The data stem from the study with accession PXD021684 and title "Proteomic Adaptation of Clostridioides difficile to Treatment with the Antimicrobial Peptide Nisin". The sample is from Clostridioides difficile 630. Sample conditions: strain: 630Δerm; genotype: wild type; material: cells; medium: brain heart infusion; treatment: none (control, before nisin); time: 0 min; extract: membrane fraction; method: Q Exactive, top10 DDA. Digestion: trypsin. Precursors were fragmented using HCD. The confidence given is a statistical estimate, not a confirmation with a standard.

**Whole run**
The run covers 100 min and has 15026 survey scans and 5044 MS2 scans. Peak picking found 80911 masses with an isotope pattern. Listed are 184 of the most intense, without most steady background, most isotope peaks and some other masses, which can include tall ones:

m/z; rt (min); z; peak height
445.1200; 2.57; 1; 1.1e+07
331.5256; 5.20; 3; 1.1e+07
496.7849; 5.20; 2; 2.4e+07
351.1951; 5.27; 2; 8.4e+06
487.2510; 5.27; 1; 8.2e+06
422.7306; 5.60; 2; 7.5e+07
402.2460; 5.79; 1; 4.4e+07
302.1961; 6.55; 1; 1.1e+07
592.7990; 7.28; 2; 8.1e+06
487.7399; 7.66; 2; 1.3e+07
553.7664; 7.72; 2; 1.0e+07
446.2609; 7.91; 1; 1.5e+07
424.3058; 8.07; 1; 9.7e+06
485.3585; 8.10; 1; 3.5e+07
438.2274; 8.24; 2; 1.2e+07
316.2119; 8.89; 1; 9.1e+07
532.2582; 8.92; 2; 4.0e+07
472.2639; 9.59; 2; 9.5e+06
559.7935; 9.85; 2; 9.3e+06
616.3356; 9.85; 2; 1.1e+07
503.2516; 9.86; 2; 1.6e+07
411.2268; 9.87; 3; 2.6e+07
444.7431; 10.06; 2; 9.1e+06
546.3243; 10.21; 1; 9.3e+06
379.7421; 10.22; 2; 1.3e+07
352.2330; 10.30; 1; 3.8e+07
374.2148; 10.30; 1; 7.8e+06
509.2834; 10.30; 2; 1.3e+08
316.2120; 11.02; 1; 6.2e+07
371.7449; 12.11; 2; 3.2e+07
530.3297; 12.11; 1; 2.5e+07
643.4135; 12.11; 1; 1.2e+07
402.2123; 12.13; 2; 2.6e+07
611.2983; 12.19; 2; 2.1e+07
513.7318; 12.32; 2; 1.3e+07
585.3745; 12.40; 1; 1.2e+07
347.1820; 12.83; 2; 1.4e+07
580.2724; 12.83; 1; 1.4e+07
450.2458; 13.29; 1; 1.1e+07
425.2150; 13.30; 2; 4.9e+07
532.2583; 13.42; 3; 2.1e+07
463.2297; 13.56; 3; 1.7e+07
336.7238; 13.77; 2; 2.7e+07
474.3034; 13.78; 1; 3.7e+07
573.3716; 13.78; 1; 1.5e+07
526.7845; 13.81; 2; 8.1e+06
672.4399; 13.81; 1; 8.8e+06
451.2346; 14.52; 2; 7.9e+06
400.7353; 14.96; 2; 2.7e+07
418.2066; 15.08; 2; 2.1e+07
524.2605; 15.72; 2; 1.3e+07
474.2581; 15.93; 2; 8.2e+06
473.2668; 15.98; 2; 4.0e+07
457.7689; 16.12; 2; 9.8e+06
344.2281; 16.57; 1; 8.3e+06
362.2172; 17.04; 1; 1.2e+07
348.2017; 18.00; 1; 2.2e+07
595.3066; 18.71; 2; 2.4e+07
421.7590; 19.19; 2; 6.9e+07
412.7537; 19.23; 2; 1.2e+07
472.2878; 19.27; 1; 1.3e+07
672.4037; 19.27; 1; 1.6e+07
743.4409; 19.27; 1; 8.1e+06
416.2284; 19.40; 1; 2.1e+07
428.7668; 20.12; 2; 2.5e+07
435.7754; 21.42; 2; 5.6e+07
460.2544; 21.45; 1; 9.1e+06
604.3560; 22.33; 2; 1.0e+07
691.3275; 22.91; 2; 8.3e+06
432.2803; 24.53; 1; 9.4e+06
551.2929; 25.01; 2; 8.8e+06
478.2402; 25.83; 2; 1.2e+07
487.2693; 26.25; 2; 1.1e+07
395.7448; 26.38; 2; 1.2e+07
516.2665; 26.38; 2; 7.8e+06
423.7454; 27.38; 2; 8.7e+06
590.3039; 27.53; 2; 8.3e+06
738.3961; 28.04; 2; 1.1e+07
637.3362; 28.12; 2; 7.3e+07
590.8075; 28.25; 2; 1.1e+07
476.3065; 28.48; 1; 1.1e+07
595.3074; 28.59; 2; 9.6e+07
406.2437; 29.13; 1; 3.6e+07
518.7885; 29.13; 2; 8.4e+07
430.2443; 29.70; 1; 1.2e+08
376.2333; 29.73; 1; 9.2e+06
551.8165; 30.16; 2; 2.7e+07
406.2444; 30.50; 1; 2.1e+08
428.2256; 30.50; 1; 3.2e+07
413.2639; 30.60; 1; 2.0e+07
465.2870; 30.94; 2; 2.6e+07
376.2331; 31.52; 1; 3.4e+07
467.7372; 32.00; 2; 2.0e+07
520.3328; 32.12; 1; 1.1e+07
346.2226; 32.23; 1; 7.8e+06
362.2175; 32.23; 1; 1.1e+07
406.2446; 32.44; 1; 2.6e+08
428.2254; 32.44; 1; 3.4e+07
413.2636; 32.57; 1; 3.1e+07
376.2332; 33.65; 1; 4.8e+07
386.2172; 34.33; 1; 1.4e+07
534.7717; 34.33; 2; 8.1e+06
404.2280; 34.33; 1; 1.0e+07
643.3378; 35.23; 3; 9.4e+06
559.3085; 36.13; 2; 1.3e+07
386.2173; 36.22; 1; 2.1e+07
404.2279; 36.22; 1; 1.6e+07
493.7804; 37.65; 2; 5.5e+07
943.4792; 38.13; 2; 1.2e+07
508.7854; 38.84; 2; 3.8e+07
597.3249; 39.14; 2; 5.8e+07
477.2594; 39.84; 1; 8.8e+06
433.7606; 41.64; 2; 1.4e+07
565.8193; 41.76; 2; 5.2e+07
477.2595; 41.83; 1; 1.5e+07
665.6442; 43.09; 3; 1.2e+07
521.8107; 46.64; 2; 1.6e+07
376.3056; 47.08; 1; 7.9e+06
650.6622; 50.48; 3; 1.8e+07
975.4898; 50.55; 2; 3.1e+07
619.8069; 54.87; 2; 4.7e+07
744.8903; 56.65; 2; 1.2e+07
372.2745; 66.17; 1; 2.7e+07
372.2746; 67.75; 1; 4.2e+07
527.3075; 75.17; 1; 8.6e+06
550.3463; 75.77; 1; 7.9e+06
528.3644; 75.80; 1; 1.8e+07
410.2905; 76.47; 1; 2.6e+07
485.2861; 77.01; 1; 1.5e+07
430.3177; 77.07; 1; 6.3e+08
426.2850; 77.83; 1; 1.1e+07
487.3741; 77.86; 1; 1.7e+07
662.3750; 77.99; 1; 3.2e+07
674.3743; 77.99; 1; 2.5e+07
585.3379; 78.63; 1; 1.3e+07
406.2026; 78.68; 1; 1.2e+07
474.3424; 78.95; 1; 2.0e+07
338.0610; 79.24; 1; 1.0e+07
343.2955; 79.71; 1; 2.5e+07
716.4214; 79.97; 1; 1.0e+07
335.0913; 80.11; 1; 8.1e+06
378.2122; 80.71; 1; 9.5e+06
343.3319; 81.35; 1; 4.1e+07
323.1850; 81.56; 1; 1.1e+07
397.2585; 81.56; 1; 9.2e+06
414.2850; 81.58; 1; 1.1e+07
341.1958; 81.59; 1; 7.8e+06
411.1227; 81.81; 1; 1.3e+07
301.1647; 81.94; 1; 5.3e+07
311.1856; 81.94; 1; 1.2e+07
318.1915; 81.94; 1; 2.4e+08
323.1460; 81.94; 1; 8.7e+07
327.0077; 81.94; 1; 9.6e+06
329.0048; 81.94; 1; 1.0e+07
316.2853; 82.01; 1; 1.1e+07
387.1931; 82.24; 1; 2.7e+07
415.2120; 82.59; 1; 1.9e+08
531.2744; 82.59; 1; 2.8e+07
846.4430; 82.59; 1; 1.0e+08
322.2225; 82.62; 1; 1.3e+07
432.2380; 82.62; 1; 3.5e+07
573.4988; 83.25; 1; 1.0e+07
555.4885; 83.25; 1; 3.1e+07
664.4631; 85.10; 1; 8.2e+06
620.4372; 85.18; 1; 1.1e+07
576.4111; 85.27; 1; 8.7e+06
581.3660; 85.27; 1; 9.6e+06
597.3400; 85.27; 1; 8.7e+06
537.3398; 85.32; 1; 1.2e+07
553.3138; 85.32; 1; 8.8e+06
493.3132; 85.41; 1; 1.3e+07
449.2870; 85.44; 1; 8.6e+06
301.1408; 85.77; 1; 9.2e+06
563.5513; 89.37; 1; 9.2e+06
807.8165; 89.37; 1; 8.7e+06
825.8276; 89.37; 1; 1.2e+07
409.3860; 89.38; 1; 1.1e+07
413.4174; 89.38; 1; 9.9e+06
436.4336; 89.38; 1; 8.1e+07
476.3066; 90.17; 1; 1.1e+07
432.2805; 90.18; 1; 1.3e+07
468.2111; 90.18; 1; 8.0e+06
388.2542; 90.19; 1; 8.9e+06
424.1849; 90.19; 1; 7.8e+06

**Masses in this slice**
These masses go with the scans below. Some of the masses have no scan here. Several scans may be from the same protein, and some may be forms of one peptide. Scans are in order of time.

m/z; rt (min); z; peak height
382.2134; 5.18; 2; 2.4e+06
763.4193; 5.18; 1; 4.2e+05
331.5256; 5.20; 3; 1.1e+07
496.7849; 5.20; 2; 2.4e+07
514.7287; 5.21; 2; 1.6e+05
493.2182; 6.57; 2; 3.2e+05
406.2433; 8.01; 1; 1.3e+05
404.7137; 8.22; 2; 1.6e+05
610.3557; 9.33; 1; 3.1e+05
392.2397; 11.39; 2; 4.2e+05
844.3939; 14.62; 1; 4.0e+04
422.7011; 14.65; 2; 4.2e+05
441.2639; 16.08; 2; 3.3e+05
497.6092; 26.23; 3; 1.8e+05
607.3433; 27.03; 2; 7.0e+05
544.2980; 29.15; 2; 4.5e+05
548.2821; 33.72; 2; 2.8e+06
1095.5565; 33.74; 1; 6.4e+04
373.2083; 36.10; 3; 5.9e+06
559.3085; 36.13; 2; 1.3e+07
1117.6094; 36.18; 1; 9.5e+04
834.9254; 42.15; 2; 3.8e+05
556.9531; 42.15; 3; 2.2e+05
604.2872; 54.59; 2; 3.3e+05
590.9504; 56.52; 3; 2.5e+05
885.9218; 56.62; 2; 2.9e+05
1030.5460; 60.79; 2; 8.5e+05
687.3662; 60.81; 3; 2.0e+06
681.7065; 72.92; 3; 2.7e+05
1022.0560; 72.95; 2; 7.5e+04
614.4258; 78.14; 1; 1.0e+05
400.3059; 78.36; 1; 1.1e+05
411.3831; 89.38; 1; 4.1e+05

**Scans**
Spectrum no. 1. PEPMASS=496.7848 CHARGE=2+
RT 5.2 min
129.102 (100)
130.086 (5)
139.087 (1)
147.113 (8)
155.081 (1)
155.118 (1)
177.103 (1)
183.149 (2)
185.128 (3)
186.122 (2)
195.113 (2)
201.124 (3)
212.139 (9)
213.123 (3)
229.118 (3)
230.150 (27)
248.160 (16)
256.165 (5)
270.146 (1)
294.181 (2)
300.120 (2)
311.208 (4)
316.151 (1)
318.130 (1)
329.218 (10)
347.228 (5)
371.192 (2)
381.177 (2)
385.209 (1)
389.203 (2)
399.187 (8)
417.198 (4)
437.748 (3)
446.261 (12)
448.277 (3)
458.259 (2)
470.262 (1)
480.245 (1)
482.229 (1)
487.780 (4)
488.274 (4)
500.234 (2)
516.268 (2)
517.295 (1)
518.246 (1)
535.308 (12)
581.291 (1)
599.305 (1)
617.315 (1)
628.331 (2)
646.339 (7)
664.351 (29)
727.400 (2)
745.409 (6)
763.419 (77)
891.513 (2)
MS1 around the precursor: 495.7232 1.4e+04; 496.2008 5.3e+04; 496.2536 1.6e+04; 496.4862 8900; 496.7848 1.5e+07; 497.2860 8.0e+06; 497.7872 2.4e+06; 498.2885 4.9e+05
Call: TKVESTVTK
Estimated confidence: 0.99
Alternatives: none in contention
Protein: PTS system, glucose-specific IIBC component (ptsG-BC, Q183A0)
Annotation: {"129.102": "y1-H2O", "130.086": "y1-NH3", "147.113": "y1", "201.124": "internal TV", "212.139": "b2-H2O", "213.123": "b2-NH3", "229.118": "internal VE", "230.150": "b2", "248.160": "y2", "300.120": "internal EST-H2O", "311.208": "b3-H2O", "316.151": "internal VES", "318.130": "internal EST", "329.218": "b3", "347.228": "y3", "389.203": "internal STVT", "417.198": "internal VEST", "437.748": "y8-NH3²⁺", "446.261": "y8²⁺", "448.277": "y4", "458.259": "b4", "487.780": "p-H2O²⁺", "488.274": "p-NH3²⁺", "517.295": "y5-H2O", "535.308": "y5", "628.331": "b6-H2O", "646.339": "b6", "664.351": "y6", "727.400": "b7-H2O", "745.409": "b7", "763.419": "y7", "891.513": "y8"}

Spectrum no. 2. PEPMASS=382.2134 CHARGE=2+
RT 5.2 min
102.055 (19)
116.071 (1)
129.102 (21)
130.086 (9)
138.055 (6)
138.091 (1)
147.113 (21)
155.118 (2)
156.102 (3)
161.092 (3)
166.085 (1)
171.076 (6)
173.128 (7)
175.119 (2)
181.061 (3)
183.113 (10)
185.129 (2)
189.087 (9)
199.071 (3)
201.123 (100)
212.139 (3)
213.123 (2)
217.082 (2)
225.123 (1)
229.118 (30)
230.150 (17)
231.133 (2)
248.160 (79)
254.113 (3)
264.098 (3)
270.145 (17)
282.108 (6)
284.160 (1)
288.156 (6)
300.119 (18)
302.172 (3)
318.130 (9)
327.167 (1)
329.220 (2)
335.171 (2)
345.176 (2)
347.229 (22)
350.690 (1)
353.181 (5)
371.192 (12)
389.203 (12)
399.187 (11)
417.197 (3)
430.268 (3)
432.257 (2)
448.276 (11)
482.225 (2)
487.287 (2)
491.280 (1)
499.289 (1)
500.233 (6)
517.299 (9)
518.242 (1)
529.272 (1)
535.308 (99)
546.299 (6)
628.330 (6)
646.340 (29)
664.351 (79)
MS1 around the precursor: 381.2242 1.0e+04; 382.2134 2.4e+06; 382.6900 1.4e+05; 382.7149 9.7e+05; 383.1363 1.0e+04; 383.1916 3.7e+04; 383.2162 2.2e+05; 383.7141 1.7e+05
Relative to scan 1, the neutral mass is about 229.14 Da lighter. Shared peaks include that scan's y1, y2, y3, y4, y5 and y6. Moved by the same mass: scan 1's b4 to 229.118 (b2 here), b6 to 417.197 (b4 here).
Call: VESTVTK
Estimated confidence: 0.99
Alternatives: none in contention
Protein: PTS system, glucose-specific IIBC component (ptsG-BC, Q183A0)
Annotation: {"102.055": "imm(E)", "129.102": "y1-H2O", "130.086": "y1-NH3", "147.113": "y1", "161.092": "internal ST-CO", "171.076": "internal ST-H2O", "189.087": "internal ST", "199.071": "internal ES-H2O", "201.123": "a2", "217.082": "internal ES", "229.118": "b2", "230.150": "y2-H2O", "231.133": "y2-NH3", "248.160": "y2", "284.160": "internal TVT-H2O", "288.156": "a3", "300.119": "internal EST-H2O", "302.172": "internal TVT", "318.130": "internal EST", "329.220": "y3-H2O", "347.229": "y3", "389.203": "a4", "399.187": "b4-H2O", "417.197": "b4", "430.268": "y4-H2O", "448.276": "y4", "517.299": "y5-H2O", "535.308": "y5", "646.340": "y6-H2O", "664.351": "y6"}

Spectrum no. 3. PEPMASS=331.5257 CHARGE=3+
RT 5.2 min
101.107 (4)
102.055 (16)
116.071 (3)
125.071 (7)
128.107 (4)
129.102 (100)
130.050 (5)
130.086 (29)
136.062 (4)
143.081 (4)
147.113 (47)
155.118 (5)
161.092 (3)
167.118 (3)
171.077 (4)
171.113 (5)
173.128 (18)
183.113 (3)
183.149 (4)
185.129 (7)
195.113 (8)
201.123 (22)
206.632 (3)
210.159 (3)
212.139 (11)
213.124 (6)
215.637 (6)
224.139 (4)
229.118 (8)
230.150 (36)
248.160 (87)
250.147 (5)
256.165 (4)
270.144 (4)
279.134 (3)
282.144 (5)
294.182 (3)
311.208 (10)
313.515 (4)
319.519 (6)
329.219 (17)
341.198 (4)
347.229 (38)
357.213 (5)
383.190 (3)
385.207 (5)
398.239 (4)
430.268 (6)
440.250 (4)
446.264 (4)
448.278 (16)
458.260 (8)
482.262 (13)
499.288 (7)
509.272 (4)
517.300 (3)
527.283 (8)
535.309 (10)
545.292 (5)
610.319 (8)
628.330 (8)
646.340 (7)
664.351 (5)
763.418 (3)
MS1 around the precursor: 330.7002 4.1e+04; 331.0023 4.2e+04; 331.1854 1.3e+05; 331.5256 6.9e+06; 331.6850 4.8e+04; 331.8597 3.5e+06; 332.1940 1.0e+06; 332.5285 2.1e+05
Same neutral mass as scan 1, at another charge and at about the same time. The peaks in common include scan 1's y1, y2, y3, y4, y5, y6, y7 and y8²⁺.
Call: TKVESTVTK
Estimated confidence: 0.99
Alternatives: none in contention
Protein: PTS system, glucose-specific IIBC component (ptsG-BC, Q183A0)
Annotation: {"101.107": "imm(K)", "102.055": "imm(E)", "116.071": "y2-NH3²⁺", "129.102": "y1-H2O", "130.086": "y1-NH3", "147.113": "y1", "173.128": "internal TV-CO", "183.113": "internal TV-H2O", "201.123": "internal TV", "212.139": "b2-H2O", "213.124": "b2-NH3", "215.637": "y4-H2O²⁺", "229.118": "internal VE", "230.150": "b2", "248.160": "y2", "311.208": "b3-H2O", "329.219": "b3", "347.229": "y3", "357.213": "internal KVE", "430.268": "y4-H2O", "440.250": "b4-H2O", "446.264": "y8²⁺", "448.278": "y4", "458.260": "b4", "517.300": "y5-H2O", "527.283": "b5-H2O", "535.309": "y5", "545.292": "b5", "628.330": "b6-H2O", "646.340": "b6", "664.351": "y6", "763.418": "y7"}

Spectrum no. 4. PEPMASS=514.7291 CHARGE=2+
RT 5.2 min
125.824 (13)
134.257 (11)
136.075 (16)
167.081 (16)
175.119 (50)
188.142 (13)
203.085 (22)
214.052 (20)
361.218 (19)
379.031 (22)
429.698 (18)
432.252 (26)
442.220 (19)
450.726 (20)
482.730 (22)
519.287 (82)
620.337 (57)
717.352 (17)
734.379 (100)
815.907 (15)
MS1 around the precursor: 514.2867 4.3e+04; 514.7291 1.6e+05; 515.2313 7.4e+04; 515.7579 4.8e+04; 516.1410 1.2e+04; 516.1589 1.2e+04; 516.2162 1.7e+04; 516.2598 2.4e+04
Call: M[Oxidation]M[Oxidation]NTSASVR
Estimated confidence: 0.99
Alternatives: none in contention
Protein: Membrane protein (CD630_35560, Q181F6)
Annotation: {"175.119": "y1", "361.218": "y3", "432.252": "y4", "482.730": "p-CH4SO²⁺", "519.287": "y5", "620.337": "y6", "717.352": "y7-NH3", "734.379": "y7"}

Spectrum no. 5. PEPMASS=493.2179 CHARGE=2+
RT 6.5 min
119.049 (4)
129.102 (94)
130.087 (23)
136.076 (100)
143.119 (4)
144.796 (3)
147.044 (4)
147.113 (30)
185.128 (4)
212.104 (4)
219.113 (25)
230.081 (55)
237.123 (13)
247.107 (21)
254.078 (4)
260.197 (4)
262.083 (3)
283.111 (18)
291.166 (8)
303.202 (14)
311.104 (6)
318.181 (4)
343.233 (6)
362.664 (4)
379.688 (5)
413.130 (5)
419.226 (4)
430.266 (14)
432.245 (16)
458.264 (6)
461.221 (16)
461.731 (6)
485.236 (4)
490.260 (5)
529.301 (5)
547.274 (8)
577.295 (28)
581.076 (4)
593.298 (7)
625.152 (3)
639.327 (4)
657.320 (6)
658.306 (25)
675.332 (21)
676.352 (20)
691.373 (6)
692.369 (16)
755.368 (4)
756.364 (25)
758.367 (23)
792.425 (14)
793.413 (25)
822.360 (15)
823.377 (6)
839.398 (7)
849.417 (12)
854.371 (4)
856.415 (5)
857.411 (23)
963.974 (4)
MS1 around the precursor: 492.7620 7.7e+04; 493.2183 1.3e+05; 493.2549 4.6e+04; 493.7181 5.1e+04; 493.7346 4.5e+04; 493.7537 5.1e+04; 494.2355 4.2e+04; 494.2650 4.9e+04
Call: YM[Oxidation]QDEGVK
Estimated confidence: 0.99
Alternatives: none in contention
Protein: Membrane protein (CD630_10440, Q18AP2)
Annotation: {"129.102": "y1-H2O", "130.087": "y1-NH3", "136.076": "imm(Y)", "147.113": "y1", "247.107": "b2-CH4SO", "283.111": "a2", "303.202": "y3", "311.104": "b2", "432.245": "y4", "461.221": "p-CH4SO²⁺", "547.274": "y5", "657.320": "y6-H2O", "658.306": "y6-NH3", "675.332": "y6", "758.367": "y7-CH4SO", "822.360": "y7"}

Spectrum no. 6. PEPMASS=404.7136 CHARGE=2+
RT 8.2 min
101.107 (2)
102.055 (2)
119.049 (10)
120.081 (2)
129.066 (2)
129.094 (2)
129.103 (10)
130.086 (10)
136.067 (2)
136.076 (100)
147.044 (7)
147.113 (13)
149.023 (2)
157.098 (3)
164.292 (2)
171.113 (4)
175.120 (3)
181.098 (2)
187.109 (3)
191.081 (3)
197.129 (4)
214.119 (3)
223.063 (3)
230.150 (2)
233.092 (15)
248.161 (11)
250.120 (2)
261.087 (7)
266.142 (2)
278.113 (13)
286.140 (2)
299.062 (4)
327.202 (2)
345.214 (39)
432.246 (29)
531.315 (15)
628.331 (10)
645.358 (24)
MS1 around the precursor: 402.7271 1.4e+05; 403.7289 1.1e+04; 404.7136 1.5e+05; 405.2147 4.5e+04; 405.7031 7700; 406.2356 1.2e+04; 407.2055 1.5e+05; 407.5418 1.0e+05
Call: YNVSPTK
Estimated confidence: 0.99
Alternatives: none in contention
Protein: Signaling protein (CD630_08110, Q18A10)
Annotation: {"101.107": "imm(K)", "129.103": "y1-H2O", "130.086": "y1-NH3", "136.076": "imm(Y)", "147.113": "y1", "187.109": "internal VS", "214.119": "internal NV", "230.150": "y2-H2O", "248.161": "y2", "250.120": "a2", "261.087": "b2-NH3", "278.113": "b2", "286.140": "internal SPT", "327.202": "y3-H2O", "345.214": "y3", "432.246": "y4", "531.315": "y5", "628.331": "y6-NH3", "645.358": "y6"}

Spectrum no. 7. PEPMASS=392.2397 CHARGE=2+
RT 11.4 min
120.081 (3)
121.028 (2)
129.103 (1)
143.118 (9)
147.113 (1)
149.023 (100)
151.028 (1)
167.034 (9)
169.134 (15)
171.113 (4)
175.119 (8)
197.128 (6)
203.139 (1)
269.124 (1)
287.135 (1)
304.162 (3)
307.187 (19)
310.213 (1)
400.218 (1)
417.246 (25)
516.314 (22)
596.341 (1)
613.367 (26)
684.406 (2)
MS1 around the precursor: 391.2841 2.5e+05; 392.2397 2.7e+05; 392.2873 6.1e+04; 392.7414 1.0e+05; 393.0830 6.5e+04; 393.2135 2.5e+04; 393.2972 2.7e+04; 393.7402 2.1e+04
Call: VAPVIER
Estimated confidence: 0.99
Alternatives: none in contention
Protein: Membrane protein (CD630_07770, Q189X6)
Annotation: {"143.118": "a2", "169.134": "internal PV-CO", "171.113": "b2", "175.119": "y1", "197.128": "internal PV", "287.135": "y2-NH3", "304.162": "y2", "307.187": "y5²⁺", "310.213": "internal PVI", "400.218": "y3-NH3", "417.246": "y3", "516.314": "y4", "596.341": "y5-NH3", "613.367": "y5", "684.406": "y6"}

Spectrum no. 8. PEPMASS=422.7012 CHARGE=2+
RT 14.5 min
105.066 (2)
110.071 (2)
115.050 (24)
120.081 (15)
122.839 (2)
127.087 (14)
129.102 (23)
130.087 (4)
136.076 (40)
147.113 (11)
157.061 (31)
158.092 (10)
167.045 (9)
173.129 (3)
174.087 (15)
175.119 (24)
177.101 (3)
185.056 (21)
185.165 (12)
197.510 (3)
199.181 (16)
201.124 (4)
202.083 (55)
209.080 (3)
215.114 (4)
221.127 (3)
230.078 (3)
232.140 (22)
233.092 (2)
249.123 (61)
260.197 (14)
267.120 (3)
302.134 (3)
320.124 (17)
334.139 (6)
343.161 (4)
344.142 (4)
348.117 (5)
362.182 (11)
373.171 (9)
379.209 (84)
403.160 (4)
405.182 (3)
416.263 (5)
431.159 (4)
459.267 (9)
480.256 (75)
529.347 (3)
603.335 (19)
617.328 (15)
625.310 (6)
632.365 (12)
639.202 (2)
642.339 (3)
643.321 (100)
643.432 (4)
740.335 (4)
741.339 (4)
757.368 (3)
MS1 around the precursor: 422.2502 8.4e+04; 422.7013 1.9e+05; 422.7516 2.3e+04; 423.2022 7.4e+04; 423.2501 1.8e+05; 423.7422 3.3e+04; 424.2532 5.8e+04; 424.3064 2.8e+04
Call: SNYTFGR
Estimated confidence: 0.99
Alternatives: none in contention
Protein: Membrane protein (CD630_22050, Q185Z4)
Annotation: {"120.081": "imm(F)", "136.076": "imm(Y)", "158.092": "y1-NH3", "174.087": "a2", "175.119": "y1", "185.056": "b2-NH3", "202.083": "b2", "215.114": "y2-NH3", "221.127": "internal TF-CO", "232.140": "y2", "249.123": "internal TF", "348.117": "b3-NH3", "362.182": "y3-NH3", "379.209": "y3", "480.256": "y4", "625.310": "y5-H2O", "643.321": "y5", "740.335": "y6-NH3", "757.368": "y6"}

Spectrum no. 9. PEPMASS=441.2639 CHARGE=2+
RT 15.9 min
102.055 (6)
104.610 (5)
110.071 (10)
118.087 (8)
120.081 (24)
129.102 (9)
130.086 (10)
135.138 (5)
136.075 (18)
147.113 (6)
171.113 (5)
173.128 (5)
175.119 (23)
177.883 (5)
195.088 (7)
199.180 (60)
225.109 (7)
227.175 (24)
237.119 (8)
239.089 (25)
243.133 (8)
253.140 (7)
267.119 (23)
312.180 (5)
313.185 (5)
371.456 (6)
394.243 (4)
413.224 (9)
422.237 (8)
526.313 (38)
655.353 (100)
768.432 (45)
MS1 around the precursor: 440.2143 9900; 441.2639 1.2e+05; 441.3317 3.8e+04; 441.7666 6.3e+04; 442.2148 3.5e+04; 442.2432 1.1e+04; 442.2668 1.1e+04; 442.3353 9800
Call: ILELTHR
Estimated confidence: 0.99
Alternatives: none in contention
Protein: Membrane protein (CD630_22050, Q185Z4)
Annotation: {"102.055": "imm(E)", "110.071": "imm(H)", "175.119": "y1", "199.180": "a2", "227.175": "b2", "243.133": "internal LE", "312.180": "y2", "413.224": "y3", "526.313": "y4", "655.353": "y5", "768.432": "y6"}

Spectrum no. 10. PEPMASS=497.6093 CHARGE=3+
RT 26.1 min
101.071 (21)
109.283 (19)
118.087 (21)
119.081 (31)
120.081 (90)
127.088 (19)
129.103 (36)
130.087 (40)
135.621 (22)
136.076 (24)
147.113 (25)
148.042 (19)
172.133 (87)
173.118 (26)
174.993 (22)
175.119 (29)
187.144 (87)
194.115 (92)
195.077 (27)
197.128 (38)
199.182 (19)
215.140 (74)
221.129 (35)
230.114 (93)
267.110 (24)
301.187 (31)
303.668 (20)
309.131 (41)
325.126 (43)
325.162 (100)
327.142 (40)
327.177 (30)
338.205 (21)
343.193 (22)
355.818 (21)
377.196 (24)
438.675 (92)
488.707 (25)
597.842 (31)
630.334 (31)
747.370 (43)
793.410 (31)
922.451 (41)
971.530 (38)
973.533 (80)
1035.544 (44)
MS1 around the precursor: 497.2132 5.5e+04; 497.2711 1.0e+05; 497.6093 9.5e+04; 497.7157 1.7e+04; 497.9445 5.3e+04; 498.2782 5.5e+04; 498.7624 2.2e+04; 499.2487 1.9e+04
Call: ITQLLEEM[Oxidation]KLEK
Estimated confidence: 0.95
Alternatives: none in contention
Protein: Membrane protein (CD630_10440, Q18AP2)
Annotation: {"101.071": "imm(Q)", "129.103": "y1-H2O", "130.087": "y1-NH3", "147.113": "y1", "187.144": "a2", "197.128": "b2-H2O", "215.140": "b2", "343.193": "b3", "630.334": "y10-NH3²⁺", "793.410": "y6", "922.451": "y7", "1035.544": "y8"}

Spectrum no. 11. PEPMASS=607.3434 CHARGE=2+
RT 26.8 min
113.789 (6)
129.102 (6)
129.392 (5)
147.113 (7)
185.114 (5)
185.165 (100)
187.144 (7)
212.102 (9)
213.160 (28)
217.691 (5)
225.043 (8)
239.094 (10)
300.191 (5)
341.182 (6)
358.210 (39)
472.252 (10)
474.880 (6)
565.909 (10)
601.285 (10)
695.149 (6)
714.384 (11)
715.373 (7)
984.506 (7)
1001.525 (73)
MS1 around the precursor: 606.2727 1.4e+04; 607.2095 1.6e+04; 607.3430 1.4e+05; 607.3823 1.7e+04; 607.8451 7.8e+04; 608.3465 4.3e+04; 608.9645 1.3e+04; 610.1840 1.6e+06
Call: LVSSLIENPNK
Estimated confidence: 0.99
Alternatives: none in contention
Protein: Membrane protein (CD630_10440, Q18AP2)
Annotation: {"129.102": "y1-H2O", "147.113": "y1", "185.165": "a2", "212.102": "internal NP", "213.160": "b2", "300.191": "b3", "341.182": "y3-NH3", "358.210": "y3", "472.252": "y4", "714.384": "y6", "984.506": "y9-NH3", "1001.525": "y9"}

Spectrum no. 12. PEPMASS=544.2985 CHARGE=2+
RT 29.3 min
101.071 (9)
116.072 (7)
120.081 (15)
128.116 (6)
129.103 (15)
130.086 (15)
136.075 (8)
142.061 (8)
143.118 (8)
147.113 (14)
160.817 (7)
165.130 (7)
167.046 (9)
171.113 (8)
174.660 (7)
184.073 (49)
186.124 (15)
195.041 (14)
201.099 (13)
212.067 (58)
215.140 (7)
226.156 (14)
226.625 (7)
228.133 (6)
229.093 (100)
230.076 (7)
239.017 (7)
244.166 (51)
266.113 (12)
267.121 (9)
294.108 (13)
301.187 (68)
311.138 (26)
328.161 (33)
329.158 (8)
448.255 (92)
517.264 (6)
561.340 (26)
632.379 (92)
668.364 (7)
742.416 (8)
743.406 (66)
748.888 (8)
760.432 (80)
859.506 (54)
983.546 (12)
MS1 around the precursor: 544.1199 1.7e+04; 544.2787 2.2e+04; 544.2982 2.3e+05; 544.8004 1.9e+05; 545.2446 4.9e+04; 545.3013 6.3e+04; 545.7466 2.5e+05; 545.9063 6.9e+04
Call: NNVQAIFGPK
Estimated confidence: 0.99
Alternatives: none in contention
Protein: PTS system, glucose-specific IIBC component (ptsG-BC, Q183A0)
Annotation: {"101.071": "imm(Q)", "120.081": "imm(F)", "129.103": "y1-H2O", "130.086": "y1-NH3", "147.113": "y1", "201.099": "a2", "212.067": "b2-NH3", "226.156": "y2-H2O", "228.133": "internal VQ", "229.093": "b2", "244.166": "y2", "301.187": "y3", "311.138": "b3-NH3", "328.161": "b3", "448.255": "y4", "561.340": "y5", "632.379": "y6", "743.406": "y7-NH3", "760.432": "y7", "859.506": "y8"}

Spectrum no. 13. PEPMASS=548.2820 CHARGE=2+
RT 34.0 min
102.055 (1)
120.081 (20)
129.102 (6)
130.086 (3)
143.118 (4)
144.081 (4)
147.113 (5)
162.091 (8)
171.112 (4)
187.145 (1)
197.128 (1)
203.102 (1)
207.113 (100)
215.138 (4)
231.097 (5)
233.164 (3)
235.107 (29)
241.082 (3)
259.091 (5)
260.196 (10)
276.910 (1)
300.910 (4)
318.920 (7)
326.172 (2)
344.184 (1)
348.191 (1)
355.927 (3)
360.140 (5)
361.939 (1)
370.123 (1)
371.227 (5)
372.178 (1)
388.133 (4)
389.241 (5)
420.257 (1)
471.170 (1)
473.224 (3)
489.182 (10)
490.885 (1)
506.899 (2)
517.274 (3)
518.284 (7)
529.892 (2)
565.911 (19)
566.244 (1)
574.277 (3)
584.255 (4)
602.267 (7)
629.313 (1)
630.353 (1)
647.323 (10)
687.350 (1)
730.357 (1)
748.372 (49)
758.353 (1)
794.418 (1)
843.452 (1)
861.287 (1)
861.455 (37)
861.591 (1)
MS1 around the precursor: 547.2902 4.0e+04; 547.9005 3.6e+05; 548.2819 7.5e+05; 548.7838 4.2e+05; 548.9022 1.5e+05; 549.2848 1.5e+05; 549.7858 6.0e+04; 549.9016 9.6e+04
Call: SFITEEELK
Estimated confidence: 0.99
Alternatives: none in contention
Protein: Membrane protein (CD630_10440, Q18AP2)
Annotation: {"102.055": "imm(E)", "120.081": "imm(F)", "129.102": "y1-H2O", "130.086": "y1-NH3", "147.113": "y1", "187.145": "internal IT-CO", "197.128": "internal IT-H2O", "203.102": "internal TE-CO", "207.113": "a2", "215.138": "internal IT", "231.097": "internal TE", "235.107": "b2", "241.082": "internal EE-H2O", "259.091": "internal EE", "260.196": "y2", "326.172": "internal ITE-H2O", "344.184": "internal ITE", "348.191": "b3", "360.140": "internal TEE", "370.123": "internal EEE-H2O", "371.227": "y3-H2O", "372.178": "internal EEL", "388.133": "internal EEE", "389.241": "y3", "473.224": "internal ITEE", "489.182": "internal TEEE", "518.284": "y4", "629.313": "y5-H2O", "647.323": "y5", "730.357": "y6-H2O", "748.372": "y6", "843.452": "y7-H2O", "861.455": "y7"}

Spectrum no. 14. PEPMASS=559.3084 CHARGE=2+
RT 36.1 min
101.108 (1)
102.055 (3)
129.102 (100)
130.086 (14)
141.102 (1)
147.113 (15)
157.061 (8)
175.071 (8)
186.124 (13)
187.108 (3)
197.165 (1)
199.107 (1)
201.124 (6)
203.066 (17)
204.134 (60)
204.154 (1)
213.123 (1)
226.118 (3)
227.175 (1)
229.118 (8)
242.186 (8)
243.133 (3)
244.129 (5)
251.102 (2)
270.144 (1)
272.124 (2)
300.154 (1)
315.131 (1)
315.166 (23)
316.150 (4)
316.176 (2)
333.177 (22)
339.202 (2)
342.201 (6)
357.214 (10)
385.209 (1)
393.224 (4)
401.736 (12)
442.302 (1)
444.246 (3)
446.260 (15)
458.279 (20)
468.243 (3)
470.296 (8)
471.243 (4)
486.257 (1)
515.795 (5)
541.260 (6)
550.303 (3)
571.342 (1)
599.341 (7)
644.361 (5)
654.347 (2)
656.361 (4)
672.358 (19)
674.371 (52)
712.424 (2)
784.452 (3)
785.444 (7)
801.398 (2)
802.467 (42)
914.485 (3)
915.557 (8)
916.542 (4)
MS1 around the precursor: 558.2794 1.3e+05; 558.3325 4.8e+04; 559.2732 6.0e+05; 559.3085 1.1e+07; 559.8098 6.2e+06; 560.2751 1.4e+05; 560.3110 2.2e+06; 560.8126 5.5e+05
Call: SDIKDIIEGK
Estimated confidence: 0.99
Alternatives: none in contention
Protein: PTS system, glucose-specific IIBC component (ptsG-BC, Q183A0)
Annotation: {"101.108": "imm(K)", "102.055": "imm(E)", "129.102": "y1-H2O", "130.086": "y1-NH3", "147.113": "y1", "175.071": "a2", "186.124": "y2-H2O", "187.108": "y2-NH3", "201.124": "internal DI-CO", "203.066": "b2", "204.134": "y2", "227.175": "internal II", "229.118": "internal DI", "242.186": "internal IK", "243.133": "internal IE", "244.129": "internal KD", "300.154": "internal IEG", "315.166": "y3-H2O", "316.150": "b3", "333.177": "y3", "342.201": "internal DII", "357.214": "internal DIK", "393.224": "b7²⁺", "401.736": "y7²⁺", "444.246": "b4", "446.260": "y4", "458.279": "y8²⁺", "470.296": "internal IKDI", "471.243": "internal DIIE", "486.257": "b9²⁺", "515.795": "y9²⁺", "541.260": "b5-H2O", "550.303": "p-H2O²⁺", "644.361": "a6", "654.347": "b6-H2O", "656.361": "y6-H2O", "672.358": "b6", "674.371": "y6", "784.452": "y7-H2O", "785.444": "b7", "802.467": "y7", "914.485": "b8", "915.557": "y8"}

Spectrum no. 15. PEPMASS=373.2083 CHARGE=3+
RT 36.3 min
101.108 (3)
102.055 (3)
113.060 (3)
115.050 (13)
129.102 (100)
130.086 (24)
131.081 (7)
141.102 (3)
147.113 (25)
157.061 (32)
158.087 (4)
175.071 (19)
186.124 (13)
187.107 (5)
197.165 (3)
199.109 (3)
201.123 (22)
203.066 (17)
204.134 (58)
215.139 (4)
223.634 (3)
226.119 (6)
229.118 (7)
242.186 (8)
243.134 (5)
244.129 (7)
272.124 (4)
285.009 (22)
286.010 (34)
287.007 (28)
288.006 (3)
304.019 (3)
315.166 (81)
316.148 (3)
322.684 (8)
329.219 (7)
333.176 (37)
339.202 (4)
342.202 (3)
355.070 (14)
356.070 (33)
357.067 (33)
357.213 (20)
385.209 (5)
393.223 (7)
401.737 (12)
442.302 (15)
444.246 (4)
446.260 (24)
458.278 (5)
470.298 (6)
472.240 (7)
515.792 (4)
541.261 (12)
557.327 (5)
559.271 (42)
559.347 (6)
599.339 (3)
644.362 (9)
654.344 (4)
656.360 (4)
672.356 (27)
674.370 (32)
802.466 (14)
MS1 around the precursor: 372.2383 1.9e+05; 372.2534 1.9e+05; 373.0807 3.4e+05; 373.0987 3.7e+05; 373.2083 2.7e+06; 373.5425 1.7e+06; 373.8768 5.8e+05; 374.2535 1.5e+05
Same neutral mass as scan 14, in a different charge state and at about the same time. Recurring here: scan 14's y2, y3, y4, y6, y7, y7²⁺, y8²⁺ and y9²⁺.
Call: SDIKDIIEGK
Estimated confidence: 0.99
Alternatives: none in contention
Protein: PTS system, glucose-specific IIBC component (ptsG-BC, Q183A0)
Annotation: {"101.108": "imm(K)", "102.055": "imm(E)", "129.102": "y1-H2O", "130.086": "y1-NH3", "147.113": "y1", "158.087": "y3-H2O²⁺", "175.071": "a2", "186.124": "y2-H2O", "187.107": "y2-NH3", "201.123": "internal DI-CO", "203.066": "b2", "204.134": "y2", "215.139": "internal IE-CO", "223.634": "y4²⁺", "229.118": "internal DI", "242.186": "internal IK", "243.134": "internal IE", "244.129": "internal KD", "315.166": "y3-H2O", "316.148": "b3", "333.176": "y3", "342.202": "internal DII", "357.213": "internal DIK", "393.223": "b7²⁺", "401.737": "y7²⁺", "444.246": "b4", "446.260": "y4", "458.278": "y8²⁺", "470.298": "internal IKDI", "472.240": "internal DIKD", "515.792": "y9²⁺", "541.261": "b5-H2O", "559.271": "b5", "559.347": "y5", "644.362": "a6", "654.344": "b6-H2O", "656.360": "y6-H2O", "672.356": "b6", "674.370": "y6", "802.466": "y7"}

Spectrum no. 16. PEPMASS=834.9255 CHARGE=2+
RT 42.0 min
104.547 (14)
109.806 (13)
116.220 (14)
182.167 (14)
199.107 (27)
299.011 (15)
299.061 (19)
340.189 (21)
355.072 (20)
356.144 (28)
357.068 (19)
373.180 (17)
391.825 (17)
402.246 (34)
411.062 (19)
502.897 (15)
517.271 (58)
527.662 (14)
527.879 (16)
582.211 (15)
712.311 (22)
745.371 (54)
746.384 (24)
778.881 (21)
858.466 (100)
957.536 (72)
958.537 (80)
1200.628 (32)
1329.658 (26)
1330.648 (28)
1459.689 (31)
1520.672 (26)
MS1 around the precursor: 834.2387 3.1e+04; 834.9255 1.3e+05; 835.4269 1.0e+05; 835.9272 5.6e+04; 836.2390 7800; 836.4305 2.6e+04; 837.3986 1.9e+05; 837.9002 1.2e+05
Call: LPEENEVIEVDNIR
Estimated confidence: 0.99
Alternatives: none in contention
Protein: Membrane protein (CD630_10440, Q18AP2)
Annotation: {"340.189": "b3", "356.144": "internal PEE", "402.246": "y3", "517.271": "y4", "712.311": "b6", "745.371": "y6", "858.466": "y7", "957.536": "y8", "958.537": "y8+i", "1200.628": "y10", "1329.658": "y11"}

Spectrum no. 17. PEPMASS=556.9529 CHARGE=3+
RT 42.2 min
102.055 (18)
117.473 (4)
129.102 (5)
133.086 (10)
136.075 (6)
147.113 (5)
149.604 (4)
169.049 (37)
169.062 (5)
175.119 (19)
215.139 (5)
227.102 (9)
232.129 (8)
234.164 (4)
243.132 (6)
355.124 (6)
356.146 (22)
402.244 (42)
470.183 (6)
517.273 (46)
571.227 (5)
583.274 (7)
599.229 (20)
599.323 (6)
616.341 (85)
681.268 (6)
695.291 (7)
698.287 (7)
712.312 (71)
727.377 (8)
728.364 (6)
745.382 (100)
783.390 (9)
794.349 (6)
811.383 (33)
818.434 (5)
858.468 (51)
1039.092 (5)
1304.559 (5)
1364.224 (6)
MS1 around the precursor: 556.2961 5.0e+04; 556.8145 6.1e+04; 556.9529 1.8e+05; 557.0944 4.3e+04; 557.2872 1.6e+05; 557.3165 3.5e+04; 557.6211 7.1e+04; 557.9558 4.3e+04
The same neutral mass as scan 16, at another charge and at about the same time. Recurring here: scan 16's b6, y3, y4, y6 and y7.
Call: LPEENEVIEVDNIR
Estimated confidence: 0.99
Alternatives: none in contention
Protein: Membrane protein (CD630_10440, Q18AP2)
Annotation: {"102.055": "imm(E)", "175.119": "y1", "215.139": "internal IE-CO", "227.102": "internal PE", "243.132": "internal IE", "356.146": "internal PEE", "402.244": "y3", "517.273": "y4", "583.274": "b5", "599.229": "internal PEENE", "616.341": "y5", "695.291": "b6-NH3", "712.312": "b6", "727.377": "y6-H2O", "745.382": "y6", "783.390": "a7", "794.349": "b7-NH3", "811.383": "b7", "858.468": "y7"}

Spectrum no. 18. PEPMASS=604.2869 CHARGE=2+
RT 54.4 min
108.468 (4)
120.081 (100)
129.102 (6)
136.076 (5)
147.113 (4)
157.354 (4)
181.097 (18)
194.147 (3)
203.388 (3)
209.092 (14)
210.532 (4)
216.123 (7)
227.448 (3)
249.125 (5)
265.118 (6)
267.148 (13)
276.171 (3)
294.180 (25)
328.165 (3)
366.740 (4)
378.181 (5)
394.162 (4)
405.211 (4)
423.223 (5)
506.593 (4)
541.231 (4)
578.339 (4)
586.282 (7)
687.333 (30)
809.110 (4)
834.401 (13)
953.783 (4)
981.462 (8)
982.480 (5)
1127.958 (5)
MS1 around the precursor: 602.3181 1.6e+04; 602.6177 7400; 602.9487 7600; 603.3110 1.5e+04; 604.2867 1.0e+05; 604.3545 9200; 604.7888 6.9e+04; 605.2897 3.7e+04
Call: EPFFTYEFK
Estimated confidence: 0.99
Alternatives: none in contention
Protein: Membrane protein (CD630_10440, Q18AP2)
Annotation: {"120.081": "imm(F)", "129.102": "y1-H2O", "136.076": "imm(Y)", "147.113": "y1", "209.092": "b2-H2O", "249.125": "internal FT", "265.118": "internal TY", "276.171": "y2-H2O", "294.180": "y2", "394.162": "internal TYE", "405.211": "y3-H2O", "423.223": "y3", "541.231": "internal FTYE", "586.282": "y4", "687.333": "y5", "834.401": "y6", "981.462": "y7"}

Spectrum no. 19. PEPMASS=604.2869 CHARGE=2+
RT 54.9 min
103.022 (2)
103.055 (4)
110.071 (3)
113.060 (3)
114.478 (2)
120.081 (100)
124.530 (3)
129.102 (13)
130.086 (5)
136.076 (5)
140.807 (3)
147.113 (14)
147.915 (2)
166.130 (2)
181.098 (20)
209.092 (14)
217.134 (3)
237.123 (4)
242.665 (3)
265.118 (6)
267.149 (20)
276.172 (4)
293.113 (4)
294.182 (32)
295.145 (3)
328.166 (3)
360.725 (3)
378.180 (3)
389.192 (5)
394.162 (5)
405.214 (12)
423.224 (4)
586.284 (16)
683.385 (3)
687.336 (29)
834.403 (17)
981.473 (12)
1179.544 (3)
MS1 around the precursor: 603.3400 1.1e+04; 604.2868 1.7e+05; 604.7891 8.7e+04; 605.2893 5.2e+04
Same precursor as scan 18. Recurring here: that scan's y1, y2, y3, y4, y5, y6 and y7.
Call: EPFFTYEFK
Estimated confidence: 0.99
Alternatives: none in contention
Protein: Membrane protein (CD630_10440, Q18AP2)
Annotation: {"120.081": "imm(F)", "129.102": "y1-H2O", "130.086": "y1-NH3", "136.076": "imm(Y)", "147.113": "y1", "209.092": "b2-H2O", "237.123": "internal TY-CO", "265.118": "internal TY", "267.149": "internal FF-CO", "276.172": "y2-H2O", "293.113": "internal YE", "294.182": "y2", "295.145": "internal FF", "394.162": "internal TYE", "405.214": "y3-H2O", "423.224": "y3", "586.284": "y4", "687.336": "y5", "834.403": "y6", "981.473": "y7"}

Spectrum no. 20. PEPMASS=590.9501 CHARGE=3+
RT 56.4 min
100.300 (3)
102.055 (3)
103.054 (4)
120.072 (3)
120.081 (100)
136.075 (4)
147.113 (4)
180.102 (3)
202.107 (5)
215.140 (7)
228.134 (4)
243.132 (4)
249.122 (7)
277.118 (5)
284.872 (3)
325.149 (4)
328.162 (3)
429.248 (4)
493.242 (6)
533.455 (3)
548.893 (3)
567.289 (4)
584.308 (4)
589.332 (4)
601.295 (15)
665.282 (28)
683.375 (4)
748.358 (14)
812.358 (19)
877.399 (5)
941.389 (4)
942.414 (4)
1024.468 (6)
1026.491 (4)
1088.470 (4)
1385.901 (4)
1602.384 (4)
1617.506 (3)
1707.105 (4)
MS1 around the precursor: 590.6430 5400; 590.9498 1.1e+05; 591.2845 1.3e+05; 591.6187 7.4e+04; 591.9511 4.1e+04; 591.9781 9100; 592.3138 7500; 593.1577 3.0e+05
Call: EIINNVFEFGDM[Oxidation]QAK
Estimated confidence: 0.99
Alternatives: none in contention
Protein: Membrane protein (CD630_10440, Q18AP2)
Annotation: {"102.055": "a1", "120.081": "imm(F)", "147.113": "y1", "215.140": "a2", "228.134": "internal IN", "243.132": "b2", "249.122": "internal FE-CO", "277.118": "internal FE", "328.162": "internal NNV", "493.242": "y4", "584.308": "b5", "601.295": "y6-CH4SO", "665.282": "y6", "683.375": "b6", "748.358": "y7-CH4SO", "812.358": "y7", "877.399": "y8-CH4SO", "941.389": "y8", "1024.468": "y9-CH4SO", "1088.470": "y9"}

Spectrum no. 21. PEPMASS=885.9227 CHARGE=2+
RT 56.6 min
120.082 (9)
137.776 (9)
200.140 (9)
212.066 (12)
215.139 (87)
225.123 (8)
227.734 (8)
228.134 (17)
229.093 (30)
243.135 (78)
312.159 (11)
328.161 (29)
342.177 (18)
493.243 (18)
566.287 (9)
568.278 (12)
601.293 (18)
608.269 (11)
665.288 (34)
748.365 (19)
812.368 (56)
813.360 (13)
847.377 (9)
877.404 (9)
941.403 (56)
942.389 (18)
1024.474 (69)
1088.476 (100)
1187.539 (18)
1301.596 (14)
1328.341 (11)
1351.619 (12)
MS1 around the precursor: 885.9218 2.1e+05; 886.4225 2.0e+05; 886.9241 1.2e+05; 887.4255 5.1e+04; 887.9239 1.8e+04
The same neutral mass as scan 20, in a different charge state and at about the same time. Recurring here: that scan's b2, y4, y6, y7, y8 and y9.
Call: EIINNVFEFGDM[Oxidation]QAK
Estimated confidence: 0.99
Alternatives: none in contention
Protein: Membrane protein (CD630_10440, Q18AP2)
Annotation: {"120.082": "imm(F)", "200.140": "y2-H2O", "215.139": "a2", "225.123": "b2-H2O", "228.134": "internal IN", "229.093": "internal NN", "243.135": "b2", "328.161": "internal NNV", "342.177": "internal INN", "493.243": "y4", "566.287": "b5-H2O", "601.293": "y6-CH4SO", "608.269": "y5", "665.288": "y6", "748.365": "y7-CH4SO", "812.368": "y7", "877.404": "p-NH3²⁺", "941.403": "y8", "1024.474": "y9-CH4SO", "1088.476": "y9", "1187.539": "y10", "1301.596": "y11", "1351.619": "y12-CH4SO"}

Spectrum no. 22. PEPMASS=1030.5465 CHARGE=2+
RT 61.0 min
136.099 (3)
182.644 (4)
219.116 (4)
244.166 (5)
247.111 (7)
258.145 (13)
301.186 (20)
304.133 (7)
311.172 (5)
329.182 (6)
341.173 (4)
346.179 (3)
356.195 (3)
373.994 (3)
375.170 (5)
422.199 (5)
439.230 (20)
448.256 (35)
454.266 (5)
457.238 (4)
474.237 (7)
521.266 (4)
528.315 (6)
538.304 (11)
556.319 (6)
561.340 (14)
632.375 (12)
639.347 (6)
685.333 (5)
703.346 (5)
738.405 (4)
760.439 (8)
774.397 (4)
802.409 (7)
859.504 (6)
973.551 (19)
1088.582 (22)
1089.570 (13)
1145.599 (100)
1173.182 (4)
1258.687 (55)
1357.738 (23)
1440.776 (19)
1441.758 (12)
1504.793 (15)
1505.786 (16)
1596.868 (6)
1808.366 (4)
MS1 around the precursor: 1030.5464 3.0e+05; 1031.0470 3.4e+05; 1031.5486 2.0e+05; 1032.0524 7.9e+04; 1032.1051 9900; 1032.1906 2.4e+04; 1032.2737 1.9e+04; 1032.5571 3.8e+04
Compared with scan 12, the neutral mass is about 972.50 Da heavier. Recurring here: scan 12's y2, y3, y4, y5, y6, y7 and y8.
Call: SLGAAGVM[Oxidation]VIGN[Deamidated]NVQAIFGPK
Estimated confidence: 0.95
Alternatives: none in contention
Protein: PTS system, glucose-specific IIBC component (ptsG-BC, Q183A0)
Annotation: {"219.116": "internal VM[Oxidation]-CO", "244.166": "y2", "247.111": "internal VM[Oxidation]", "258.145": "b3", "301.186": "y3", "304.133": "internal GVM[Oxidation]", "311.172": "b4-H2O", "329.182": "b4", "346.179": "internal VM[Oxidation]V", "375.170": "internal AGVM[Oxidation]", "439.230": "b6-H2O", "448.256": "y4", "457.238": "b6", "528.315": "a7", "538.304": "b7-H2O", "556.319": "b7", "561.340": "y5", "632.375": "y6", "639.347": "b8-CH4SO", "685.333": "b8-H2O", "703.346": "b8", "760.439": "y7", "802.409": "b9", "859.504": "y8", "973.551": "y9", "1088.582": "y10", "1145.599": "y11", "1258.687": "y12", "1357.738": "y13", "1440.776": "y14-CH4SO", "1504.793": "y14", "1505.786": "y14+i", "1596.868": "y16-CH4SO"}

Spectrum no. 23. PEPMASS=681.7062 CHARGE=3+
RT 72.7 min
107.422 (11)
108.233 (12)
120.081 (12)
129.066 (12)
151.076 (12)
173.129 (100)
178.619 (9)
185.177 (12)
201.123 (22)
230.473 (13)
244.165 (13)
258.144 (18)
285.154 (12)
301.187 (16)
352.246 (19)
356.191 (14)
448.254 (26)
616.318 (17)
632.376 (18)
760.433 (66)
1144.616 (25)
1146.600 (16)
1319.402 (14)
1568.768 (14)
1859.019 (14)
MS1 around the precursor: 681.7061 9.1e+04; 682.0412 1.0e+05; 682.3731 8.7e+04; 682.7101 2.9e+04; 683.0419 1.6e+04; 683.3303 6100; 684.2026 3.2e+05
Against scan 12, the neutral mass is about 955.51 Da heavier. The peaks in common include scan 12's y2, y3, y4, y6 and y7.
Call: SLGAAGVMVIGNNVQAIFGPK
Estimated confidence: 0.90
Alternatives: none in contention
Protein: PTS system, glucose-specific IIBC component (ptsG-BC, Q183A0)
Annotation: {"120.081": "imm(F)", "129.066": "internal GA", "173.129": "a2", "201.123": "b2", "244.165": "y2", "258.144": "b3", "285.154": "internal IGN", "301.187": "y3", "448.254": "y4", "632.376": "y6", "760.433": "y7", "1144.616": "y11"}

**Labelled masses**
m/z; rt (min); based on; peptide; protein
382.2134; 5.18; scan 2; VESTVTK; ptsG-BC
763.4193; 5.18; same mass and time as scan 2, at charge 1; VESTVTK; ptsG-BC
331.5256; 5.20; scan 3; TKVESTVTK; ptsG-BC
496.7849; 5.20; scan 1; TKVESTVTK; ptsG-BC
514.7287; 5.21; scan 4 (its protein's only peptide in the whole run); M[Oxidation]M[Oxidation]NTSASVR; Membrane protein (Q181F6) (rests on one peptide)
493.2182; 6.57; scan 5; YM[Oxidation]QDEGVK; Membrane protein (Q18AP2)
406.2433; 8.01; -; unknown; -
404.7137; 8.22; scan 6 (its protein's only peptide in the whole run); YNVSPTK; Signaling protein (Q18A10) (rests on one peptide)
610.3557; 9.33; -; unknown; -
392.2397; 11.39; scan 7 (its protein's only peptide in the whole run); VAPVIER; Membrane protein (Q189X6) (rests on one peptide)
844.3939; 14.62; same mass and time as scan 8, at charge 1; SNYTFGR; Membrane protein (Q185Z4)
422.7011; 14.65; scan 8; SNYTFGR; Membrane protein (Q185Z4)
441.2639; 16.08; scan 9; ILELTHR; Membrane protein (Q185Z4)
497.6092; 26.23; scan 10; ITQLLEEM[Oxidation]KLEK; Membrane protein (Q18AP2)
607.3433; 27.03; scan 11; LVSSLIENPNK; Membrane protein (Q18AP2)
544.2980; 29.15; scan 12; NNVQAIFGPK; ptsG-BC
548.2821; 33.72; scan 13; SFITEEELK; Membrane protein (Q18AP2)
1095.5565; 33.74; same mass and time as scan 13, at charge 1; SFITEEELK; Membrane protein (Q18AP2)
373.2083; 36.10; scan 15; SDIKDIIEGK; ptsG-BC
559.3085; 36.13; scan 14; SDIKDIIEGK; ptsG-BC
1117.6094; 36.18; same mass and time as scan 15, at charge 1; SDIKDIIEGK; ptsG-BC
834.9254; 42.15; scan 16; LPEENEVIEVDNIR; Membrane protein (Q18AP2)
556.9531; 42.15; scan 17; LPEENEVIEVDNIR; Membrane protein (Q18AP2)
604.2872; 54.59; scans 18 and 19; EPFFTYEFK; Membrane protein (Q18AP2)
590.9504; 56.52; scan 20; EIINNVFEFGDM[Oxidation]QAK; Membrane protein (Q18AP2)
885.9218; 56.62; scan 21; EIINNVFEFGDM[Oxidation]QAK; Membrane protein (Q18AP2)
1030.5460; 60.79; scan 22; SLGAAGVM[Oxidation]VIGN[Deamidated]NVQAIFGPK; ptsG-BC
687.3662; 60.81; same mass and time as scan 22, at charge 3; SLGAAGVM[Oxidation]VIGN[Deamidated]NVQAIFGPK; ptsG-BC
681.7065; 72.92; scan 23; SLGAAGVMVIGNNVQAIFGPK; ptsG-BC
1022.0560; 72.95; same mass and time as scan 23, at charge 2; SLGAAGVMVIGNNVQAIFGPK; ptsG-BC
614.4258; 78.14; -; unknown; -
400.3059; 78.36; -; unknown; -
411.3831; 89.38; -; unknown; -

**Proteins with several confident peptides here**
- Scans 1, 2, 3, 12, 14, 15, 22 and 23: 5 peptides of PTS system, glucose-specific IIBC component (ptsG-BC, Q183A0). These scans cover residues 468-488 and 494-512 of its 523 residues.
- Scans 5, 10, 11, 13, 16, 17, 18, 19, 20 and 21: 7 peptides of Membrane protein (CD630_10440, Q18AP2). These scans cover residues 41-48, 52-62, 167-175, 193-207, 278-286, 288-299 and 386-399 of its 417 residues.
- Scans 8 and 9: 2 peptides of Membrane protein (CD630_22050, Q185Z4). These scans cover residues 225-238 of its 388 residues.